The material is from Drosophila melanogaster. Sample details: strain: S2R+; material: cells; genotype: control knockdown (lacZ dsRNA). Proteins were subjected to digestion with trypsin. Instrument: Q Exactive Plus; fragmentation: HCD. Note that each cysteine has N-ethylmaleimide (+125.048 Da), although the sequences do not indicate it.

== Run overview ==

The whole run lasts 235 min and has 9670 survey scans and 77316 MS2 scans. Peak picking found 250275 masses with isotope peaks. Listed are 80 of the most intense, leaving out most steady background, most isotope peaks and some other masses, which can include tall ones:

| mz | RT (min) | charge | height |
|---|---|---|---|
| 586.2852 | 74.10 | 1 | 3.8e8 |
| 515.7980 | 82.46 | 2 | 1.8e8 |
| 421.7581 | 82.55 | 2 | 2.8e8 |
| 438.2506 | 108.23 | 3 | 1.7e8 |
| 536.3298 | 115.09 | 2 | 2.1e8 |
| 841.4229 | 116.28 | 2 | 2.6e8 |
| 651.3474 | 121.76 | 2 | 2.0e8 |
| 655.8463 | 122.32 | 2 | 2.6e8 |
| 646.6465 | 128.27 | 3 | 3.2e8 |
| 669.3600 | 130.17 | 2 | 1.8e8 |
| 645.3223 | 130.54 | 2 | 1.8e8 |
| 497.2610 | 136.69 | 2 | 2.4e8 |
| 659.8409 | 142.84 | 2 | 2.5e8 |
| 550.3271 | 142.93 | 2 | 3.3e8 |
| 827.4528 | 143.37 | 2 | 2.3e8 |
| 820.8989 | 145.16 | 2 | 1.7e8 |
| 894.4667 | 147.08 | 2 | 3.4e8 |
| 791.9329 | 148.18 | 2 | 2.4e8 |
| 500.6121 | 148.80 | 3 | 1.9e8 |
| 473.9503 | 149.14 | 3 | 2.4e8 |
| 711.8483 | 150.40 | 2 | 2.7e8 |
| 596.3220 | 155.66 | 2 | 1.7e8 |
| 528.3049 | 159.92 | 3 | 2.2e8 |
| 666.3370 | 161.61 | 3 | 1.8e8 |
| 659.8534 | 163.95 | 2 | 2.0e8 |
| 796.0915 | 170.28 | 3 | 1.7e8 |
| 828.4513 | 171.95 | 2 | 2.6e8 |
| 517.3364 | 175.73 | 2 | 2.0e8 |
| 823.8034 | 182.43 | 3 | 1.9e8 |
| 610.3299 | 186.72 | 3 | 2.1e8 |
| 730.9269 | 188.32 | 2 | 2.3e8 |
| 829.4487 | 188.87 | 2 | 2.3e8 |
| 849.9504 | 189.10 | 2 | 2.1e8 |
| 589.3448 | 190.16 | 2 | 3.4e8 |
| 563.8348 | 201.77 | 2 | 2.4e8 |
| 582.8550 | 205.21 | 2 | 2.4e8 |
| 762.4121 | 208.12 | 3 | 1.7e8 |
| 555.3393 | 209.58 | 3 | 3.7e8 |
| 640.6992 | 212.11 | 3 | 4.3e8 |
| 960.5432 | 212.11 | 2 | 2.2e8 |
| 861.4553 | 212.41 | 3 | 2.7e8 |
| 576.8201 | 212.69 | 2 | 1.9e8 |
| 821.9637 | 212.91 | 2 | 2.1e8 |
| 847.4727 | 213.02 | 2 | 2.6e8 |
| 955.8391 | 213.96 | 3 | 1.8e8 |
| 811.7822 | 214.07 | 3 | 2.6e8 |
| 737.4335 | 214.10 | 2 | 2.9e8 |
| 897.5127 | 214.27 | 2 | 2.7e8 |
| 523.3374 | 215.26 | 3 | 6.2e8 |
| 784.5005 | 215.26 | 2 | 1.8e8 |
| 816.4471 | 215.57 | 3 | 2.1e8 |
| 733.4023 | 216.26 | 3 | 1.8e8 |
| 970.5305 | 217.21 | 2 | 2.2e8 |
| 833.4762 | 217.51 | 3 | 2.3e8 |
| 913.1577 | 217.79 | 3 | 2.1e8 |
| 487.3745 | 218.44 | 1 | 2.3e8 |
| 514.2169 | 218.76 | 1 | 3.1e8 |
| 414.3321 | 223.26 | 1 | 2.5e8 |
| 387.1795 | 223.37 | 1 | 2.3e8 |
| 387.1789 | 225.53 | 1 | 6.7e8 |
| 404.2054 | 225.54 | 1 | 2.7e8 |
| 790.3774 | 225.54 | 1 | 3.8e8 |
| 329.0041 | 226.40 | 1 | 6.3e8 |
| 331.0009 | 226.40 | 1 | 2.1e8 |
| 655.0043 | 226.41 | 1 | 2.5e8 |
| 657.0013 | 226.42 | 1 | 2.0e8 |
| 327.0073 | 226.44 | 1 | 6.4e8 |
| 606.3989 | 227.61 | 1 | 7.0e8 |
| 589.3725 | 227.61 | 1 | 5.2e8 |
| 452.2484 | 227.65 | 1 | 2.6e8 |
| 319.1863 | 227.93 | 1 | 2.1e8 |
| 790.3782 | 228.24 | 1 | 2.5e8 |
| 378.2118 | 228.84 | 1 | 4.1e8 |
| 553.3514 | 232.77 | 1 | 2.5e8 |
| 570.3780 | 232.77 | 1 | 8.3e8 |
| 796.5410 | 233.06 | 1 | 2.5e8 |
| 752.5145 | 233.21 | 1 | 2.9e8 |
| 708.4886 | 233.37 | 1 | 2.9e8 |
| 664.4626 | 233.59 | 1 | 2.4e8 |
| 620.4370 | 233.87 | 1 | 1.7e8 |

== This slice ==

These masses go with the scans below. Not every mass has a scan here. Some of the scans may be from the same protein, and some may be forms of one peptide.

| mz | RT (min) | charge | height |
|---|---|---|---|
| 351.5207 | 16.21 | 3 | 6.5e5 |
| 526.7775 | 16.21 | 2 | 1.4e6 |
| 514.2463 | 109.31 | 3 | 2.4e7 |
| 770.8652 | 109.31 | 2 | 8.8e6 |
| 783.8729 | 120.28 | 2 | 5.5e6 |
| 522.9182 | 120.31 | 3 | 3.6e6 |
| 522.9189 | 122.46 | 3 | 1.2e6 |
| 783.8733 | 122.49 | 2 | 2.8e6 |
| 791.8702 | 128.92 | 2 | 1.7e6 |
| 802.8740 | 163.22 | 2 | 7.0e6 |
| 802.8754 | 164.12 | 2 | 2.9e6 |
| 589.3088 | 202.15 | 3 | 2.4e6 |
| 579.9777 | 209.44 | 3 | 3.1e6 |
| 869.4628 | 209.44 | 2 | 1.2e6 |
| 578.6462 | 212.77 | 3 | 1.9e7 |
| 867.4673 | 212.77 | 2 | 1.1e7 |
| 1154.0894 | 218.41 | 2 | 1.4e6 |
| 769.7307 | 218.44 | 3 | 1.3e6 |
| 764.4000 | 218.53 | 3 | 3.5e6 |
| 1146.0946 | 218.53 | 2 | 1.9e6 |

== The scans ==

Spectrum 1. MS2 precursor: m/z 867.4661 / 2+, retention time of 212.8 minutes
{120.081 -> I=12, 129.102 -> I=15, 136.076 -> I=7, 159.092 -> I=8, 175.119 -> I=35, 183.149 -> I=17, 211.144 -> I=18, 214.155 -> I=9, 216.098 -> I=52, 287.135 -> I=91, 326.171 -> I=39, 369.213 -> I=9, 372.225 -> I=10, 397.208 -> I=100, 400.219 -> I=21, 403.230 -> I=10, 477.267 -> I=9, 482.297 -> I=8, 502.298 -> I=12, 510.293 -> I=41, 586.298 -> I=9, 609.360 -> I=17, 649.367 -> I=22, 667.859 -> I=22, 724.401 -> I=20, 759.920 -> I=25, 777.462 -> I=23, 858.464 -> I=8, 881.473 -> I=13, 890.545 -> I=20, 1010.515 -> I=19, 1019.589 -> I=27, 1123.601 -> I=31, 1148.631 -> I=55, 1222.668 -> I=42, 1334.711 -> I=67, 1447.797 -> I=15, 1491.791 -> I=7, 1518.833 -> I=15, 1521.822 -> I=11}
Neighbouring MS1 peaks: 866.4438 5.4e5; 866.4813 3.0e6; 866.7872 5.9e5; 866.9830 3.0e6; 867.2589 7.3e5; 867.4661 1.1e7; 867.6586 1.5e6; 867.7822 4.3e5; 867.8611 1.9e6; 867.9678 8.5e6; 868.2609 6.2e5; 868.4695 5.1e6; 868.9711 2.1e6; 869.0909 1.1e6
Leading candidate: SQALWEEIKFVLDR
Confidence: firm, 99%
Explained peaks:
m/z 120.081: imm F
m/z 159.092: imm W
m/z 175.119: y1
m/z 216.098: b2
m/z 287.135: b3
m/z 372.225: a4
m/z 400.219: b4
m/z 403.230: y3
m/z 502.298: y4
m/z 510.293: y8^2
m/z 586.298: b5
m/z 649.367: y5
m/z 667.859: y10^2
m/z 724.401: y11^2
m/z 759.920: y12^2
m/z 777.462: y6
m/z 858.464: prec-18^2
m/z 890.545: y7
m/z 1019.589: y8
m/z 1148.631: y9
m/z 1334.711: y10
m/z 1447.797: y11
m/z 1518.833: y12

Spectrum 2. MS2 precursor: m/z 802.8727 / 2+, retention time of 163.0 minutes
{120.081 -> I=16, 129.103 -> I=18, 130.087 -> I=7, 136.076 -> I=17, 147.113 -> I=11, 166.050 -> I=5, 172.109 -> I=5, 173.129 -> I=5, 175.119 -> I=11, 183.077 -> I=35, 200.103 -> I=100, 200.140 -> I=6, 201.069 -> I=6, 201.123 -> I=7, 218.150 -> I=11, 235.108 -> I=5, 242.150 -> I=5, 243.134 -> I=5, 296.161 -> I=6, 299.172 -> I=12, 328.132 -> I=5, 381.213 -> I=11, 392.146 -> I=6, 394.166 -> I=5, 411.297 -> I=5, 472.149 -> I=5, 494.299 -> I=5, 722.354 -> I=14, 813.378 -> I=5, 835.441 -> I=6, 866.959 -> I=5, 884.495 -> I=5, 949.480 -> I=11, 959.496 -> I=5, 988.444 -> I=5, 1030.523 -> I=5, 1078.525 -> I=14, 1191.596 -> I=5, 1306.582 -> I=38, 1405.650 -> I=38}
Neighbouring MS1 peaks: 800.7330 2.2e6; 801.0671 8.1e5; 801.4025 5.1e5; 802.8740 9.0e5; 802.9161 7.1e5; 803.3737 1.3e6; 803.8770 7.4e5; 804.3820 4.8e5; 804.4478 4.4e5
Leading candidate: AQVCENICLYAK
Confidence: firm, 99%
Explained peaks:
m/z 129.103: y1-18
m/z 130.087: y1-17
m/z 136.076: imm Y
m/z 147.113: y1
m/z 172.109: a2
m/z 183.077: b2-17
m/z 200.103: b2
m/z 200.140: y2-18
m/z 201.123: y2-17
m/z 218.150: y2
m/z 235.108: internal-YA
m/z 299.172: b3
m/z 328.132: internal-VC
m/z 381.213: y3
m/z 472.149: internal-CEN
m/z 494.299: y4
m/z 722.354: y5
m/z 835.441: y6
m/z 949.480: y7
m/z 1078.525: y8
m/z 1306.582: y9
m/z 1405.650: y10

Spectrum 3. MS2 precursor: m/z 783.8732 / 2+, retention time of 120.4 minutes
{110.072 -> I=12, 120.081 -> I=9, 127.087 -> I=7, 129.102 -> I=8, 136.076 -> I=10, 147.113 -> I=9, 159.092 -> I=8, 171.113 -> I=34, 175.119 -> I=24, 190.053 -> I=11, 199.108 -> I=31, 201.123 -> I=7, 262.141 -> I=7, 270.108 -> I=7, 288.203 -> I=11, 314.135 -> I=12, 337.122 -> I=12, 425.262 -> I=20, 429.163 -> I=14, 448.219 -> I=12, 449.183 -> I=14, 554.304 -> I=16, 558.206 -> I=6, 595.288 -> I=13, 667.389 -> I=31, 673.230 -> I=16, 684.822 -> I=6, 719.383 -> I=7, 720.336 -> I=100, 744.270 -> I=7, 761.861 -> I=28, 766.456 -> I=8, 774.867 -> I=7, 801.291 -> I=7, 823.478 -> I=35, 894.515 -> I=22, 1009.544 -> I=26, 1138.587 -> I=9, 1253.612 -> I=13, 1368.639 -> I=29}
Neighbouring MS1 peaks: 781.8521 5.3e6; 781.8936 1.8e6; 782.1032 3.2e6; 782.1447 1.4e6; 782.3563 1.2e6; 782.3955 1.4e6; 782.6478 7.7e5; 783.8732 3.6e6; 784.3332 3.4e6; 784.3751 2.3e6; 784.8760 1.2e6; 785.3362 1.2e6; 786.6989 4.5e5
Leading candidate: (+26)-TADDEDAGVLEHLR
Confidence: good, 85%
Explained peaks:
m/z 110.072: imm H
m/z 171.113: a2
m/z 175.119: y1
m/z 199.108: b2
m/z 288.203: y2
m/z 314.135: b3
m/z 425.262: y3
m/z 429.163: b4
m/z 554.304: y4
m/z 558.206: b5
m/z 667.389: y5
m/z 673.230: b6
m/z 684.822: y12^2
m/z 720.336: y13^2
m/z 744.270: b7
m/z 766.456: y6
m/z 774.867: prec-18^2
m/z 801.291: b8
m/z 823.478: y7
m/z 894.515: y8
m/z 1009.544: y9
m/z 1138.587: y10
m/z 1253.612: y11
m/z 1368.639: y12

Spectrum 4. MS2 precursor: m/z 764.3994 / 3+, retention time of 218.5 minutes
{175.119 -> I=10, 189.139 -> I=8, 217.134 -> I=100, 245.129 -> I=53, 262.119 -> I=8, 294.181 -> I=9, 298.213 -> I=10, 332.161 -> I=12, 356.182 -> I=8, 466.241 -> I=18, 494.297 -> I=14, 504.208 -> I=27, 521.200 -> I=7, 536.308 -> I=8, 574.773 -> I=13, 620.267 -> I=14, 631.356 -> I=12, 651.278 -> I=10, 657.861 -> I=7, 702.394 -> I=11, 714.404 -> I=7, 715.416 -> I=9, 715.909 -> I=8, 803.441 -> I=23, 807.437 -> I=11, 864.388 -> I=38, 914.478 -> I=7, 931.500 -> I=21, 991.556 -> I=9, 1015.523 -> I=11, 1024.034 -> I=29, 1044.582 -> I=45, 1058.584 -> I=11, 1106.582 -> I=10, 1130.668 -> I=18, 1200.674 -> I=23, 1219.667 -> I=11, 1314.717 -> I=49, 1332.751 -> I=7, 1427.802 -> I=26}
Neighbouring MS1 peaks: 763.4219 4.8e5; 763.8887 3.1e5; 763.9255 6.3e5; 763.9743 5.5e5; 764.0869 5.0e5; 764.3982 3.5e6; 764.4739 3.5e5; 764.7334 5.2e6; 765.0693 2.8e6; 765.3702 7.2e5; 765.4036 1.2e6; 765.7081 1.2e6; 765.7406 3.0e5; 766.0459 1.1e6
Leading candidate: (+26)-FASGDFNVINGVLQTAHSLFK
Confidence: good, 85%
Explained peaks:
m/z 217.134: a2
m/z 245.129: b2
m/z 262.119: internal-FN
m/z 294.181: y2
m/z 332.161: b3
m/z 494.297: y4
m/z 504.208: b5
m/z 631.356: y5
m/z 651.278: b6
m/z 657.861: y12^2
m/z 702.394: y6
m/z 714.404: y13^2
m/z 803.441: y7
m/z 864.388: b8
m/z 914.478: y8-17
m/z 931.500: y8
m/z 1015.523: y19-17^2
m/z 1024.034: y19^2
m/z 1044.582: y9
m/z 1200.674: y11
m/z 1314.717: y12
m/z 1427.802: y13

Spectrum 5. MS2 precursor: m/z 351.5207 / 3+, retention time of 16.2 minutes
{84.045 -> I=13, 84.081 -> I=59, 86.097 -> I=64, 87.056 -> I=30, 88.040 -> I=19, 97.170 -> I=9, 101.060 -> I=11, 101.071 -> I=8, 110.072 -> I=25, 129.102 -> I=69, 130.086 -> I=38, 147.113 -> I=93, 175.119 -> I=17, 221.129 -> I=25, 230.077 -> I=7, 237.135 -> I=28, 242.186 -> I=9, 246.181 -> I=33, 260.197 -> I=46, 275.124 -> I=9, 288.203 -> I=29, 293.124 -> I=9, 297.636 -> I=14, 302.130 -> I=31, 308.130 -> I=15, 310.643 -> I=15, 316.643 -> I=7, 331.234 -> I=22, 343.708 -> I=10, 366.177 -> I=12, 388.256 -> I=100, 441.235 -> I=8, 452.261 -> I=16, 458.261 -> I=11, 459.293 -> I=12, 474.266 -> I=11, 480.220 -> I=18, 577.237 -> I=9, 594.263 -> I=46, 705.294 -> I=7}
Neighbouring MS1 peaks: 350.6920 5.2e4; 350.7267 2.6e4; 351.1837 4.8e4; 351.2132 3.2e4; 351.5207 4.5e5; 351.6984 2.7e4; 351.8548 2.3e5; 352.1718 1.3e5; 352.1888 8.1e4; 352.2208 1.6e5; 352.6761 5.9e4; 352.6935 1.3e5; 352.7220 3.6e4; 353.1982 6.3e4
Leading candidate: VHENNAGALK
Confidence: firm, 99%
Explained peaks:
m/z 84.045: imm E-18
m/z 84.081: imm K-17
m/z 86.097: imm L/I
m/z 87.056: imm N
m/z 110.072: imm H
m/z 129.102: y1-18
m/z 130.086: y1-17
m/z 147.113: y1
m/z 237.135: b2
m/z 242.186: y2-18
m/z 260.197: y2
m/z 297.636: b5^2
m/z 331.234: y3
m/z 366.177: b3
m/z 388.256: y4
m/z 459.293: y5
m/z 480.220: b4
m/z 577.237: b5-17
m/z 594.263: b5
m/z 705.294: b7-17

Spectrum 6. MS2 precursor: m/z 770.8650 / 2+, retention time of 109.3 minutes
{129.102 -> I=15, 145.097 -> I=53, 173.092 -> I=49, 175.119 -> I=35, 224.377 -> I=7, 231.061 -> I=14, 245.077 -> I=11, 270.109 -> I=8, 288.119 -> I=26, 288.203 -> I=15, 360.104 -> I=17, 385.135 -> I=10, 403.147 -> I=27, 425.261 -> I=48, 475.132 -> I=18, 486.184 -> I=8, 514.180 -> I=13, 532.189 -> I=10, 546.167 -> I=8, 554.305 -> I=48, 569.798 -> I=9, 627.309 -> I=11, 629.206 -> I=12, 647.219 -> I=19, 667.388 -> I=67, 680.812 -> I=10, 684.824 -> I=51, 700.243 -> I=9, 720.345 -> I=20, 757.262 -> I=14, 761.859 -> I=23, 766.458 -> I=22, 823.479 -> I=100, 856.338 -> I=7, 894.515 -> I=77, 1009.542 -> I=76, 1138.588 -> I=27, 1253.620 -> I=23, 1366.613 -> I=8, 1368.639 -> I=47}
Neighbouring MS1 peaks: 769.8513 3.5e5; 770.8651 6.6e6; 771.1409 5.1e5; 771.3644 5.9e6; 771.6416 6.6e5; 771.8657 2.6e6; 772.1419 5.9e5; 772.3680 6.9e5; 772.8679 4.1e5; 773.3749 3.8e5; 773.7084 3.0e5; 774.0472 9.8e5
Against scan 3, the neutral mass is about 26.02 Da lighter. Shared peaks include that scan's y7, y8, y9, y10, y11, y12, y12^2 and y13^2. Shifted by that mass: scan 3's b2 to 173.092, b3 to 288.119, b4 to 403.147, b5 to 532.189, b6 to 647.219.
Leading candidate: TADDEDAGVLEHLR
Confidence: firm, 99%
Explained peaks:
m/z 145.097: a2
m/z 173.092: b2
m/z 175.119: y1
m/z 231.061: internal-DD
m/z 245.077: internal-DE
m/z 270.109: b3-18
m/z 288.119: b3
m/z 288.203: y2
m/z 360.104: internal-DDE
m/z 385.135: b4-18
m/z 403.147: b4
m/z 425.261: y3
m/z 475.132: internal-DDED
m/z 514.180: b5-18
m/z 532.189: b5
m/z 554.305: y4
m/z 569.798: y10^2
m/z 627.309: y11^2
m/z 629.206: b6-18
m/z 647.219: b6
m/z 667.388: y5
m/z 684.824: y12^2
m/z 700.243: b7-18
m/z 720.345: y13^2
m/z 757.262: b8-18
m/z 761.859: prec-18^2
m/z 766.458: y6
m/z 823.479: y7
m/z 856.338: b9-18
m/z 894.515: y8
m/z 1009.542: y9
m/z 1138.588: y10
m/z 1253.620: y11
m/z 1366.613: b13
m/z 1368.639: y12

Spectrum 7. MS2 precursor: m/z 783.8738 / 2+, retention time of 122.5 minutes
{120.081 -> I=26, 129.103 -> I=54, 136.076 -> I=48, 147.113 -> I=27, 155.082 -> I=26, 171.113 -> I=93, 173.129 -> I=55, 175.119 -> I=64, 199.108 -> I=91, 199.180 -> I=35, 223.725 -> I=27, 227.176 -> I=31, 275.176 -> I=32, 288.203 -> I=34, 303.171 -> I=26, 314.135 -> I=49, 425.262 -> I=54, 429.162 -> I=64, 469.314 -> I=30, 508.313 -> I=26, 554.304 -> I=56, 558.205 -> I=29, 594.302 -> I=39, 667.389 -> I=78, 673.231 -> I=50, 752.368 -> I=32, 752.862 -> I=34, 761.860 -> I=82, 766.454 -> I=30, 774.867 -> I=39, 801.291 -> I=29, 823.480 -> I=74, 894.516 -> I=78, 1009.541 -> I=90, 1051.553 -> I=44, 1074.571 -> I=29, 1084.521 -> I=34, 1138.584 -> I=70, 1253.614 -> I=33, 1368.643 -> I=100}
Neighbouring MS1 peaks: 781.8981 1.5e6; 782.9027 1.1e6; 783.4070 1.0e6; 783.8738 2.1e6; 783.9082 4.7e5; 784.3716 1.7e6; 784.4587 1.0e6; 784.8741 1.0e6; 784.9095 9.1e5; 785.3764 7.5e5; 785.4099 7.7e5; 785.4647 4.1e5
Same precursor as scan 3, but 2 min later. Recurring here: that scan's y5, y6, y7, y8, y9, y10, y11 and y12.
Leading candidate: (+26)-TADDEDAGVLEHLR
Confidence: good, 90%
Explained peaks:
m/z 171.113: a2
m/z 175.119: y1
m/z 199.108: b2
m/z 288.203: y2
m/z 314.135: b3
m/z 425.262: y3
m/z 429.162: b4
m/z 554.304: y4
m/z 558.205: b5
m/z 667.389: y5
m/z 673.231: b6
m/z 766.454: y6
m/z 774.867: prec-18^2
m/z 801.291: b8
m/z 823.480: y7
m/z 894.516: y8
m/z 1009.541: y9
m/z 1138.584: y10
m/z 1253.614: y11
m/z 1368.643: y12

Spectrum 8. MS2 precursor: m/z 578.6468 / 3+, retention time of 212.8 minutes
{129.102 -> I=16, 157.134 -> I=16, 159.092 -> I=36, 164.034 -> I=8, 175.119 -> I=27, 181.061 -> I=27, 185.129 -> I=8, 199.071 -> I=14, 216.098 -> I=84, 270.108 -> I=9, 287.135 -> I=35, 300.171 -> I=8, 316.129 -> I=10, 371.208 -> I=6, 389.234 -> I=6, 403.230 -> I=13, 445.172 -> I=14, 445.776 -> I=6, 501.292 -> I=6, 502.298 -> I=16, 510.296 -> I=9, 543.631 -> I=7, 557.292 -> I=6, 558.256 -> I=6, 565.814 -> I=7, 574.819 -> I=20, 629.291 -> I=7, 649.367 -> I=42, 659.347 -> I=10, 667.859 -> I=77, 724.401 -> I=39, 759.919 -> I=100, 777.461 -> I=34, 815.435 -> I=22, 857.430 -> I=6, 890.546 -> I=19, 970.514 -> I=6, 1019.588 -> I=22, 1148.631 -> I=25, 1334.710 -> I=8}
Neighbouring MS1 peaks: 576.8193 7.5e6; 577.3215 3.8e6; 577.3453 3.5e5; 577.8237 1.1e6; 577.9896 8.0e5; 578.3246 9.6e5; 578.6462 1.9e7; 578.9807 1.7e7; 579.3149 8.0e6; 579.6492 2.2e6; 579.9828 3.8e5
The same neutral mass as scan 1, at another charge and at about the same time. Recurring here: scan 1's y7, y8, y8^2, y9, y10, y10^2, y11^2 and y12^2.
Leading candidate: SQALWEEIKFVLDR
Confidence: firm, 99%
Explained peaks:
m/z 157.134: internal-AL-28
m/z 159.092: imm W
m/z 175.119: y1
m/z 185.129: internal-AL
m/z 199.071: b2-17
m/z 216.098: b2
m/z 270.108: b3-17
m/z 287.135: b3
m/z 300.171: internal-LW
m/z 316.129: internal-WE
m/z 371.208: internal-ALW
m/z 389.234: y6^2
m/z 403.230: y3
m/z 445.172: internal-WEE
m/z 445.776: y7^2
m/z 501.292: y8-18^2
m/z 502.298: y4
m/z 510.296: y8^2
m/z 558.256: internal-LWEE
m/z 565.814: y9-18^2
m/z 574.819: y9^2
m/z 649.367: y5
m/z 659.347: y10-17^2
m/z 667.859: y10^2
m/z 724.401: y11^2
m/z 759.919: y12^2
m/z 777.461: y6
m/z 815.435: y13-17^2
m/z 890.546: y7
m/z 1019.588: y8
m/z 1148.631: y9
m/z 1334.710: y10

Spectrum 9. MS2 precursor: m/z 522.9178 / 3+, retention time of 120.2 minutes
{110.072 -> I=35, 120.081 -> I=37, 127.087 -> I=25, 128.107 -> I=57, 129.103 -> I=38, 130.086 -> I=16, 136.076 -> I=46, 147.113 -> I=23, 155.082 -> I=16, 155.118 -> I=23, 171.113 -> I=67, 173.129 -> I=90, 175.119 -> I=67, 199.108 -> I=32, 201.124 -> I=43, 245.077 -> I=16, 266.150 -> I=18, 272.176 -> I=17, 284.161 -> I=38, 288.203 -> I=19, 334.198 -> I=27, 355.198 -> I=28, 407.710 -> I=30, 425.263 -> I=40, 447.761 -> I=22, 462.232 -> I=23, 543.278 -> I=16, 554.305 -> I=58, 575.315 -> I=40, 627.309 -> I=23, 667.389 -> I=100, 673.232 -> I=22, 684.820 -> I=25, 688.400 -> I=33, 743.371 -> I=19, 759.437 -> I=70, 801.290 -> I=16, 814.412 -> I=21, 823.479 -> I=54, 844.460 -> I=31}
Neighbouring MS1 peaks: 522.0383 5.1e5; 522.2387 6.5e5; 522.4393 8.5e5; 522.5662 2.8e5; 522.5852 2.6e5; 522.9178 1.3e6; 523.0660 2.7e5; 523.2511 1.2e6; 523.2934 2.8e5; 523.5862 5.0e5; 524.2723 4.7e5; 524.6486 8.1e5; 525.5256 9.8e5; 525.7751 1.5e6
Same neutral mass as scan 3, at another charge and at about the same time. Shared peaks include that scan's b8, y1, y2, y3, y4, y5, y7 and y12^2.
Leading candidate: (+26)-TADDEDAGVLEHLR
Confidence: fair, 80%
Explained peaks:
m/z 110.072: imm H
m/z 171.113: a2
m/z 175.119: y1
m/z 199.108: b2
m/z 245.077: internal-DE
m/z 288.203: y2
m/z 334.198: y5^2
m/z 425.263: y3
m/z 447.761: y8^2
m/z 554.305: y4
m/z 627.309: y11^2
m/z 667.389: y5
m/z 673.232: b6
m/z 684.820: y12^2
m/z 801.290: b8
m/z 823.479: y7

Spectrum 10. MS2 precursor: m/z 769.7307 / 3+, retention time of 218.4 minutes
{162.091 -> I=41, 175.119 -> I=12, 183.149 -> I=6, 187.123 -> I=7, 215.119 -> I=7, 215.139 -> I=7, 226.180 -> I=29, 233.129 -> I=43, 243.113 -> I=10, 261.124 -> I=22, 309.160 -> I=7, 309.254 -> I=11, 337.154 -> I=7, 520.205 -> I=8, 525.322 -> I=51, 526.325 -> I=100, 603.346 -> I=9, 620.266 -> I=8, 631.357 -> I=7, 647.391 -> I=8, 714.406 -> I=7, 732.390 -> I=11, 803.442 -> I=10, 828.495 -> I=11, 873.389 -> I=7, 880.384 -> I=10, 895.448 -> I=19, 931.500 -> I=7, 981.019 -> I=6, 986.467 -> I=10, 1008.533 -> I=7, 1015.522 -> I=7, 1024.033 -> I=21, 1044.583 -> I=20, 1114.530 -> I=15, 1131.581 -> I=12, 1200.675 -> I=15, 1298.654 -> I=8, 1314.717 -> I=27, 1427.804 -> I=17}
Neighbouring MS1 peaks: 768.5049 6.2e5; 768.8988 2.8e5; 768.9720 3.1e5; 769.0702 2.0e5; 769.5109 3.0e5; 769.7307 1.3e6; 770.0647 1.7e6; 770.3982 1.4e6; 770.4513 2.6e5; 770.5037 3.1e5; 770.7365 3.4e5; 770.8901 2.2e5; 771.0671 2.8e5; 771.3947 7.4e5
Leading candidate: (ac)-FASGDFNVINGVLQTAHSLFK
Confidence: speculative, 35%
Explained peaks:
m/z 162.091: a1
m/z 233.129: a2
m/z 243.113: b2-18
m/z 261.124: b2
m/z 520.205: b5
m/z 631.357: y5
m/z 714.406: y13^2
m/z 803.442: y7
m/z 880.384: b8
m/z 931.500: y8
m/z 1015.522: y19-17^2
m/z 1024.033: y19^2
m/z 1044.583: y9
m/z 1200.675: y11
m/z 1314.717: y12
m/z 1427.804: y13

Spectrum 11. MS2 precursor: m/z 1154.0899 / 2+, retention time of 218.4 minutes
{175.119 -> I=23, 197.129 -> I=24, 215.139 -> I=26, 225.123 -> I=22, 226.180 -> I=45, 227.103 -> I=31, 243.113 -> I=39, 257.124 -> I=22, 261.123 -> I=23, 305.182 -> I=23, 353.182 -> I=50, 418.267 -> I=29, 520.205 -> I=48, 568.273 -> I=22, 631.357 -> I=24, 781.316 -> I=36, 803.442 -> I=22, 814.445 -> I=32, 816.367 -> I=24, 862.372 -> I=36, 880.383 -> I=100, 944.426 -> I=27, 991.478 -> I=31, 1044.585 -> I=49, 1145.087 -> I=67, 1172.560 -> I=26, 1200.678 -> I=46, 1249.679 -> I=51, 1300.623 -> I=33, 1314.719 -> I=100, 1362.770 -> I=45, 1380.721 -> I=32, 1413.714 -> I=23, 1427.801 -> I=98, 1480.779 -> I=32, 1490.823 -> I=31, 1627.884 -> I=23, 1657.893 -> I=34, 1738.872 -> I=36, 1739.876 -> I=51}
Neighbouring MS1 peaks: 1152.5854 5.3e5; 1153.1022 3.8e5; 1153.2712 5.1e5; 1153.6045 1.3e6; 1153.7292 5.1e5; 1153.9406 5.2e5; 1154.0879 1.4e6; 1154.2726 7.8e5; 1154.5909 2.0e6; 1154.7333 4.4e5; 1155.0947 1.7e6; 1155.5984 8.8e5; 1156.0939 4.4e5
Leading candidate: (ac)-FASGDFNVINGVLQTAHSLFK
Confidence: speculative, 35%
Explained peaks:
m/z 243.113: b2-18
m/z 261.123: b2
m/z 520.205: b5
m/z 631.357: y5
m/z 781.316: b7
m/z 803.442: y7
m/z 862.372: b8-18
m/z 880.383: b8
m/z 1044.585: y9
m/z 1145.087: prec-18^2
m/z 1200.678: y11
m/z 1314.719: y12
m/z 1427.801: y13

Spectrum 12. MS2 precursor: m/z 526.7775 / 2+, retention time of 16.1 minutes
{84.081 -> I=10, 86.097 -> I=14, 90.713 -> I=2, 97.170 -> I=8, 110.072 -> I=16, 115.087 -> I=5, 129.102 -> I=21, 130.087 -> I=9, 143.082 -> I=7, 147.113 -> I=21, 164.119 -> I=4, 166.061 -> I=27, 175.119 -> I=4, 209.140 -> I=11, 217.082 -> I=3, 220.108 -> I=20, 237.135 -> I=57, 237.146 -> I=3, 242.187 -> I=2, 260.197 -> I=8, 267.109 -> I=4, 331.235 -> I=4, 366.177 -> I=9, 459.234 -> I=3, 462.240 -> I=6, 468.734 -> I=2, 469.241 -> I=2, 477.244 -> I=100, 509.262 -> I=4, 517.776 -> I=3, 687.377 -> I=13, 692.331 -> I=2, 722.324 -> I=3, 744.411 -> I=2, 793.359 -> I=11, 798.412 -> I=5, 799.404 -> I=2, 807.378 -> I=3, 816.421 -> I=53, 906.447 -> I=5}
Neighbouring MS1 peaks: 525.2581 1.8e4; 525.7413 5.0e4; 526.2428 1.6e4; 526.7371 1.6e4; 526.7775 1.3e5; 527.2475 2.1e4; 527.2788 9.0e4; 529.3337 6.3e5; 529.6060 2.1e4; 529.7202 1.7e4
Same neutral mass as scan 5, at another charge and at about the same time. The peaks in common include scan 5's b2, b3, y1, y2 and y3.
Leading candidate: VHENNAGALK
Confidence: firm, 99%
Explained peaks:
m/z 84.081: imm K-17
m/z 86.097: imm L/I
m/z 110.072: imm H
m/z 129.102: y1-18
m/z 130.087: y1-17
m/z 147.113: y1
m/z 209.140: a2
m/z 237.135: b2
m/z 242.187: y2-18
m/z 260.197: y2
m/z 267.109: internal-HE
m/z 331.235: y3
m/z 366.177: b3
m/z 468.734: y9-17^2
m/z 477.244: y9^2
m/z 517.776: prec-18^2
m/z 687.377: y7
m/z 722.324: b7
m/z 793.359: b8
m/z 798.412: y8-18
m/z 816.421: y8
m/z 906.447: b9

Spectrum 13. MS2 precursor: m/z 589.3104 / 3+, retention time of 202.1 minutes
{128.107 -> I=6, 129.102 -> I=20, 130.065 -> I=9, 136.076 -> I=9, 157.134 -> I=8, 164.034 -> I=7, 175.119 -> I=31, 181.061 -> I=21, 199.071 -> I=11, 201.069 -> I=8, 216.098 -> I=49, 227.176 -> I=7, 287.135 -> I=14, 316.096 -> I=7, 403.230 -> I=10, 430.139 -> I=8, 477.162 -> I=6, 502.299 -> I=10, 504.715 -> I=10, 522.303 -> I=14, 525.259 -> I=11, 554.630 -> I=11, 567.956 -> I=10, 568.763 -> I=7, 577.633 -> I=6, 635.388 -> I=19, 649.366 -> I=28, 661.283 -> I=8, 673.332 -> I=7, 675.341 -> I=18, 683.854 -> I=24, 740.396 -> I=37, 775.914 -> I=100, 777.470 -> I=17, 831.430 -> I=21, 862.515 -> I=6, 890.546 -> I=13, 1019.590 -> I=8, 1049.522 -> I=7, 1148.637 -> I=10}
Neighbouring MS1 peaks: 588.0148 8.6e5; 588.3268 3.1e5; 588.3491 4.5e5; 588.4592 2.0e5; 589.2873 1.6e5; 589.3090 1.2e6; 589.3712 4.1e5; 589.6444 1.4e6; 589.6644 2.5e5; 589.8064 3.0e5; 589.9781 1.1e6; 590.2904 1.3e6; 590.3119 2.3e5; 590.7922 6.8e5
Compared with scan 8, the neutral mass is about 31.99 Da heavier. The peaks in common include that scan's y1, y3, y4, y5, y6, y7, y8 and y9. Moved by the same mass, divided by the ion's charge: scan 8's y10^2 to 683.854, y11^2 to 740.396, y12^2 to 775.914.
Leading candidate: SQALW(diox)EEIKFVLDR
Confidence: good, 90%
Explained peaks:
m/z 175.119: y1
m/z 199.071: b2-17
m/z 216.098: b2
m/z 287.135: b3
m/z 403.230: y3
m/z 477.162: internal-W(diox)EE
m/z 502.299: y4
m/z 649.366: y5
m/z 675.341: y10-17^2
m/z 683.854: y10^2
m/z 740.396: y11^2
m/z 775.914: y12^2
m/z 777.470: y6
m/z 831.430: y13-17^2
m/z 890.546: y7
m/z 1019.590: y8
m/z 1148.637: y9

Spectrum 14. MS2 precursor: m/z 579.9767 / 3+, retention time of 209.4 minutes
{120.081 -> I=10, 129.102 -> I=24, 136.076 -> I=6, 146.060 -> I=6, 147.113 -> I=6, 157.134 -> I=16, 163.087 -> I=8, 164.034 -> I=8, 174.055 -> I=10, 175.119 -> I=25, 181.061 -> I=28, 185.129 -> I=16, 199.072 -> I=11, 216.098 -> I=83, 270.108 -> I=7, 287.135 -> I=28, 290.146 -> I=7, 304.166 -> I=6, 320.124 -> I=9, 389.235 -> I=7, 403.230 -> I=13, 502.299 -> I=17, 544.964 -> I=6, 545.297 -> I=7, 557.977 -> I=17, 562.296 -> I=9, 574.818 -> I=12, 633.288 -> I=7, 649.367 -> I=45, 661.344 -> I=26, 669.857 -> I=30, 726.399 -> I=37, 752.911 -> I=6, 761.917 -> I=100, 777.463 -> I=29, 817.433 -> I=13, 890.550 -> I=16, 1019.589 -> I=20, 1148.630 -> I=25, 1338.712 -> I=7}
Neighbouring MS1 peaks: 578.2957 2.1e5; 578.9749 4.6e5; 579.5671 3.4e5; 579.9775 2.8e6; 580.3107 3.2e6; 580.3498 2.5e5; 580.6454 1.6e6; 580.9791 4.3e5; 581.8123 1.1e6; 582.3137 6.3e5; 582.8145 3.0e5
Compared with scan 8, this peptide measures about 3.99 Da heavier. Shared peaks include that scan's y4, y5, y6, y6^2, y7, y8, y9 and y9^2. Moved by the same mass, divided by the ion's charge: that scan's y10 to 1338.712, y10^2 to 669.857, y11^2 to 726.399, y12^2 to 761.917.
Leading candidate: SQALW(kyn)EEIKFVLDR
Confidence: good, 90%
Explained peaks:
m/z 120.081: imm F
m/z 157.134: internal-AL-28
m/z 175.119: y1
m/z 185.129: internal-AL
m/z 199.072: b2-17
m/z 216.098: b2
m/z 270.108: b3-17
m/z 287.135: b3
m/z 290.146: y2
m/z 304.166: internal-LW(kyn)
m/z 320.124: internal-W(kyn)E
m/z 389.235: y6^2
m/z 403.230: y3
m/z 502.299: y4
m/z 574.818: y9^2
m/z 649.367: y5
m/z 661.344: y10-17^2
m/z 669.857: y10^2
m/z 726.399: y11^2
m/z 752.911: y12-18^2
m/z 761.917: y12^2
m/z 777.463: y6
m/z 817.433: y13-17^2
m/z 890.550: y7
m/z 1019.589: y8
m/z 1148.630: y9
m/z 1338.712: y10

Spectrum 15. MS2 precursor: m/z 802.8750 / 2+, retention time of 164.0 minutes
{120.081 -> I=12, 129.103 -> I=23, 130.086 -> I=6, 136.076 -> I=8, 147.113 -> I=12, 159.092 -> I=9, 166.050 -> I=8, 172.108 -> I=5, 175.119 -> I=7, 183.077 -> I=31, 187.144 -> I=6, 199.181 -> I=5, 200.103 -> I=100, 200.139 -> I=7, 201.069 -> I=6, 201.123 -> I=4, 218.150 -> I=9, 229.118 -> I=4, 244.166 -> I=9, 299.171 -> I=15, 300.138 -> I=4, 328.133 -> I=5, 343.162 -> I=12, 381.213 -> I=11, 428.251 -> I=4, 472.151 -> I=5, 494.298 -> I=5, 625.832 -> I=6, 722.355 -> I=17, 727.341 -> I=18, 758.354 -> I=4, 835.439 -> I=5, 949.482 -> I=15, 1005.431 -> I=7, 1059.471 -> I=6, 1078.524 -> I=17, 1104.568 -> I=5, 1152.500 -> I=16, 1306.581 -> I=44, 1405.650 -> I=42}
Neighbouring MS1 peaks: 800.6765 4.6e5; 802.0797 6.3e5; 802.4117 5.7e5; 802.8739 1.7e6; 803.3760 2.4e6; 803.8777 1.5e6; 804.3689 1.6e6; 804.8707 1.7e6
Same precursor as scan 2. Recurring here: that scan's y3, y4, y5, y6, y7, y8, y9 and y10.
Leading candidate: AQVCENICLYAK
Confidence: firm, 99%
Explained peaks:
m/z 129.103: y1-18
m/z 130.086: y1-17
m/z 136.076: imm Y
m/z 147.113: y1
m/z 172.108: a2
m/z 183.077: b2-17
m/z 200.103: b2
m/z 200.139: y2-18
m/z 201.123: y2-17
m/z 218.150: y2
m/z 299.171: b3
m/z 300.138: internal-VC-28
m/z 328.133: internal-VC
m/z 381.213: y3
m/z 472.151: internal-CEN
m/z 494.298: y4
m/z 722.355: y5
m/z 758.354: y11-18^2
m/z 835.439: y6
m/z 949.482: y7
m/z 1078.524: y8
m/z 1306.581: y9
m/z 1405.650: y10

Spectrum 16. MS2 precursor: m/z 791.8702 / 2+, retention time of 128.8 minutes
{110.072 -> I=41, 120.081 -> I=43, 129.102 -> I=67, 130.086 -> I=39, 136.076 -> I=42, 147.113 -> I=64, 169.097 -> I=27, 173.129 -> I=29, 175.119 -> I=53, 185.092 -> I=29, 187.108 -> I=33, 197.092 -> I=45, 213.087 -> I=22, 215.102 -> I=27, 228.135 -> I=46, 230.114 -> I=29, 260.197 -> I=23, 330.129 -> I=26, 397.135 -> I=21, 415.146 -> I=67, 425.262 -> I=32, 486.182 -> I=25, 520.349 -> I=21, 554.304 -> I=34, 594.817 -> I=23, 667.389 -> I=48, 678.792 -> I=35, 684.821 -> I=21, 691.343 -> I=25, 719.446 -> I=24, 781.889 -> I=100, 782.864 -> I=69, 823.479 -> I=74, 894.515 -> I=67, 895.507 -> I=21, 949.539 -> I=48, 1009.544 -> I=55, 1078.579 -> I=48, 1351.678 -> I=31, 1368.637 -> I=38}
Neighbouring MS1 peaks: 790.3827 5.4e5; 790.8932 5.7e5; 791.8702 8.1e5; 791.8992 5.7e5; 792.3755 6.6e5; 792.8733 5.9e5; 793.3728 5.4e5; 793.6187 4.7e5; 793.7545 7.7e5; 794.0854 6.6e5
Compared with scan 6, this peptide measures about 42.01 Da heavier. Shared peaks include scan 6's y3, y4, y5, y7, y8, y9, y12 and y12^2. Moved by the same mass: scan 6's b2 to 215.102, b3 to 330.129.
Leading candidate: (ac)-TADDEDAGVLEHLR
Confidence: fair, 70%
Explained peaks:
m/z 110.072: imm H
m/z 175.119: y1
m/z 187.108: a2
m/z 197.092: b2-18
m/z 215.102: b2
m/z 228.135: internal-AGV
m/z 330.129: b3
m/z 425.262: y3
m/z 554.304: y4
m/z 667.389: y5
m/z 684.821: y12^2
m/z 782.864: prec-18^2
m/z 823.479: y7
m/z 894.515: y8
m/z 1009.544: y9
m/z 1368.637: y12

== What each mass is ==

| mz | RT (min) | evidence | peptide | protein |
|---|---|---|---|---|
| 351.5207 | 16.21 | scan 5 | VHENNAGALK | Cse1 |
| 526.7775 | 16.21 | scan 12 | VHENNAGALK | Cse1 |
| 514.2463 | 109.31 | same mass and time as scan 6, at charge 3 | TADDEDAGVLEHLR | Cse1 |
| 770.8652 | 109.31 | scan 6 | TADDEDAGVLEHLR | Cse1 |
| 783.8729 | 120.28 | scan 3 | (+26)-TADDEDAGVLEHLR | Cse1 |
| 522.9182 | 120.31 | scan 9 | (+26)-TADDEDAGVLEHLR (uncertain) | Cse1, if the peptide is right |
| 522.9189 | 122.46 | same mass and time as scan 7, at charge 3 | (+26)-TADDEDAGVLEHLR | Cse1 |
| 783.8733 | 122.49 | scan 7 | (+26)-TADDEDAGVLEHLR | Cse1 |
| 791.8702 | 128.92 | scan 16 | (ac)-TADDEDAGVLEHLR (uncertain) | Cse1, if the peptide is right |
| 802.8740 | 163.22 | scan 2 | AQVCENICLYAK | Cse1 |
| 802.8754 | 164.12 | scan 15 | AQVCENICLYAK | Cse1 |
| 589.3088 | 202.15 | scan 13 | SQALW(diox)EEIKFVLDR | Cse1 |
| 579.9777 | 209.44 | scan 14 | SQALW(kyn)EEIKFVLDR | Cse1 |
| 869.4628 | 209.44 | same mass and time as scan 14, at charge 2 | SQALW(kyn)EEIKFVLDR | Cse1 |
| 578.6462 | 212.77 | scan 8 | SQALWEEIKFVLDR | Cse1 |
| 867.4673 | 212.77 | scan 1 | SQALWEEIKFVLDR | Cse1 |
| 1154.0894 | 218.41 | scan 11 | (ac)-FASGDFNVINGVLQTAHSLFK (only a guess) | Cse1, if the peptide is right |
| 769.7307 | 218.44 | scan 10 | (ac)-FASGDFNVINGVLQTAHSLFK (only a guess) | Cse1, if the peptide is right |
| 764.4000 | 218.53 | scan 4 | (+26)-FASGDFNVINGVLQTAHSLFK | Cse1 |
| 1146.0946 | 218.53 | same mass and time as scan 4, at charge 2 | (+26)-FASGDFNVINGVLQTAHSLFK | Cse1 |

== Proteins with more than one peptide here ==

- Scans 1, 2, 3, 4, 5, 6, 7, 8, 12, 13, 14 and 15: 5 peptides of Exportin-2 (Cse1, Q9XZU1). These scans cover residues 141-161, 169-182, 200-209 and 258-283 of its 975 residues. Scans 9, 10, 11 and 16 may belong here too.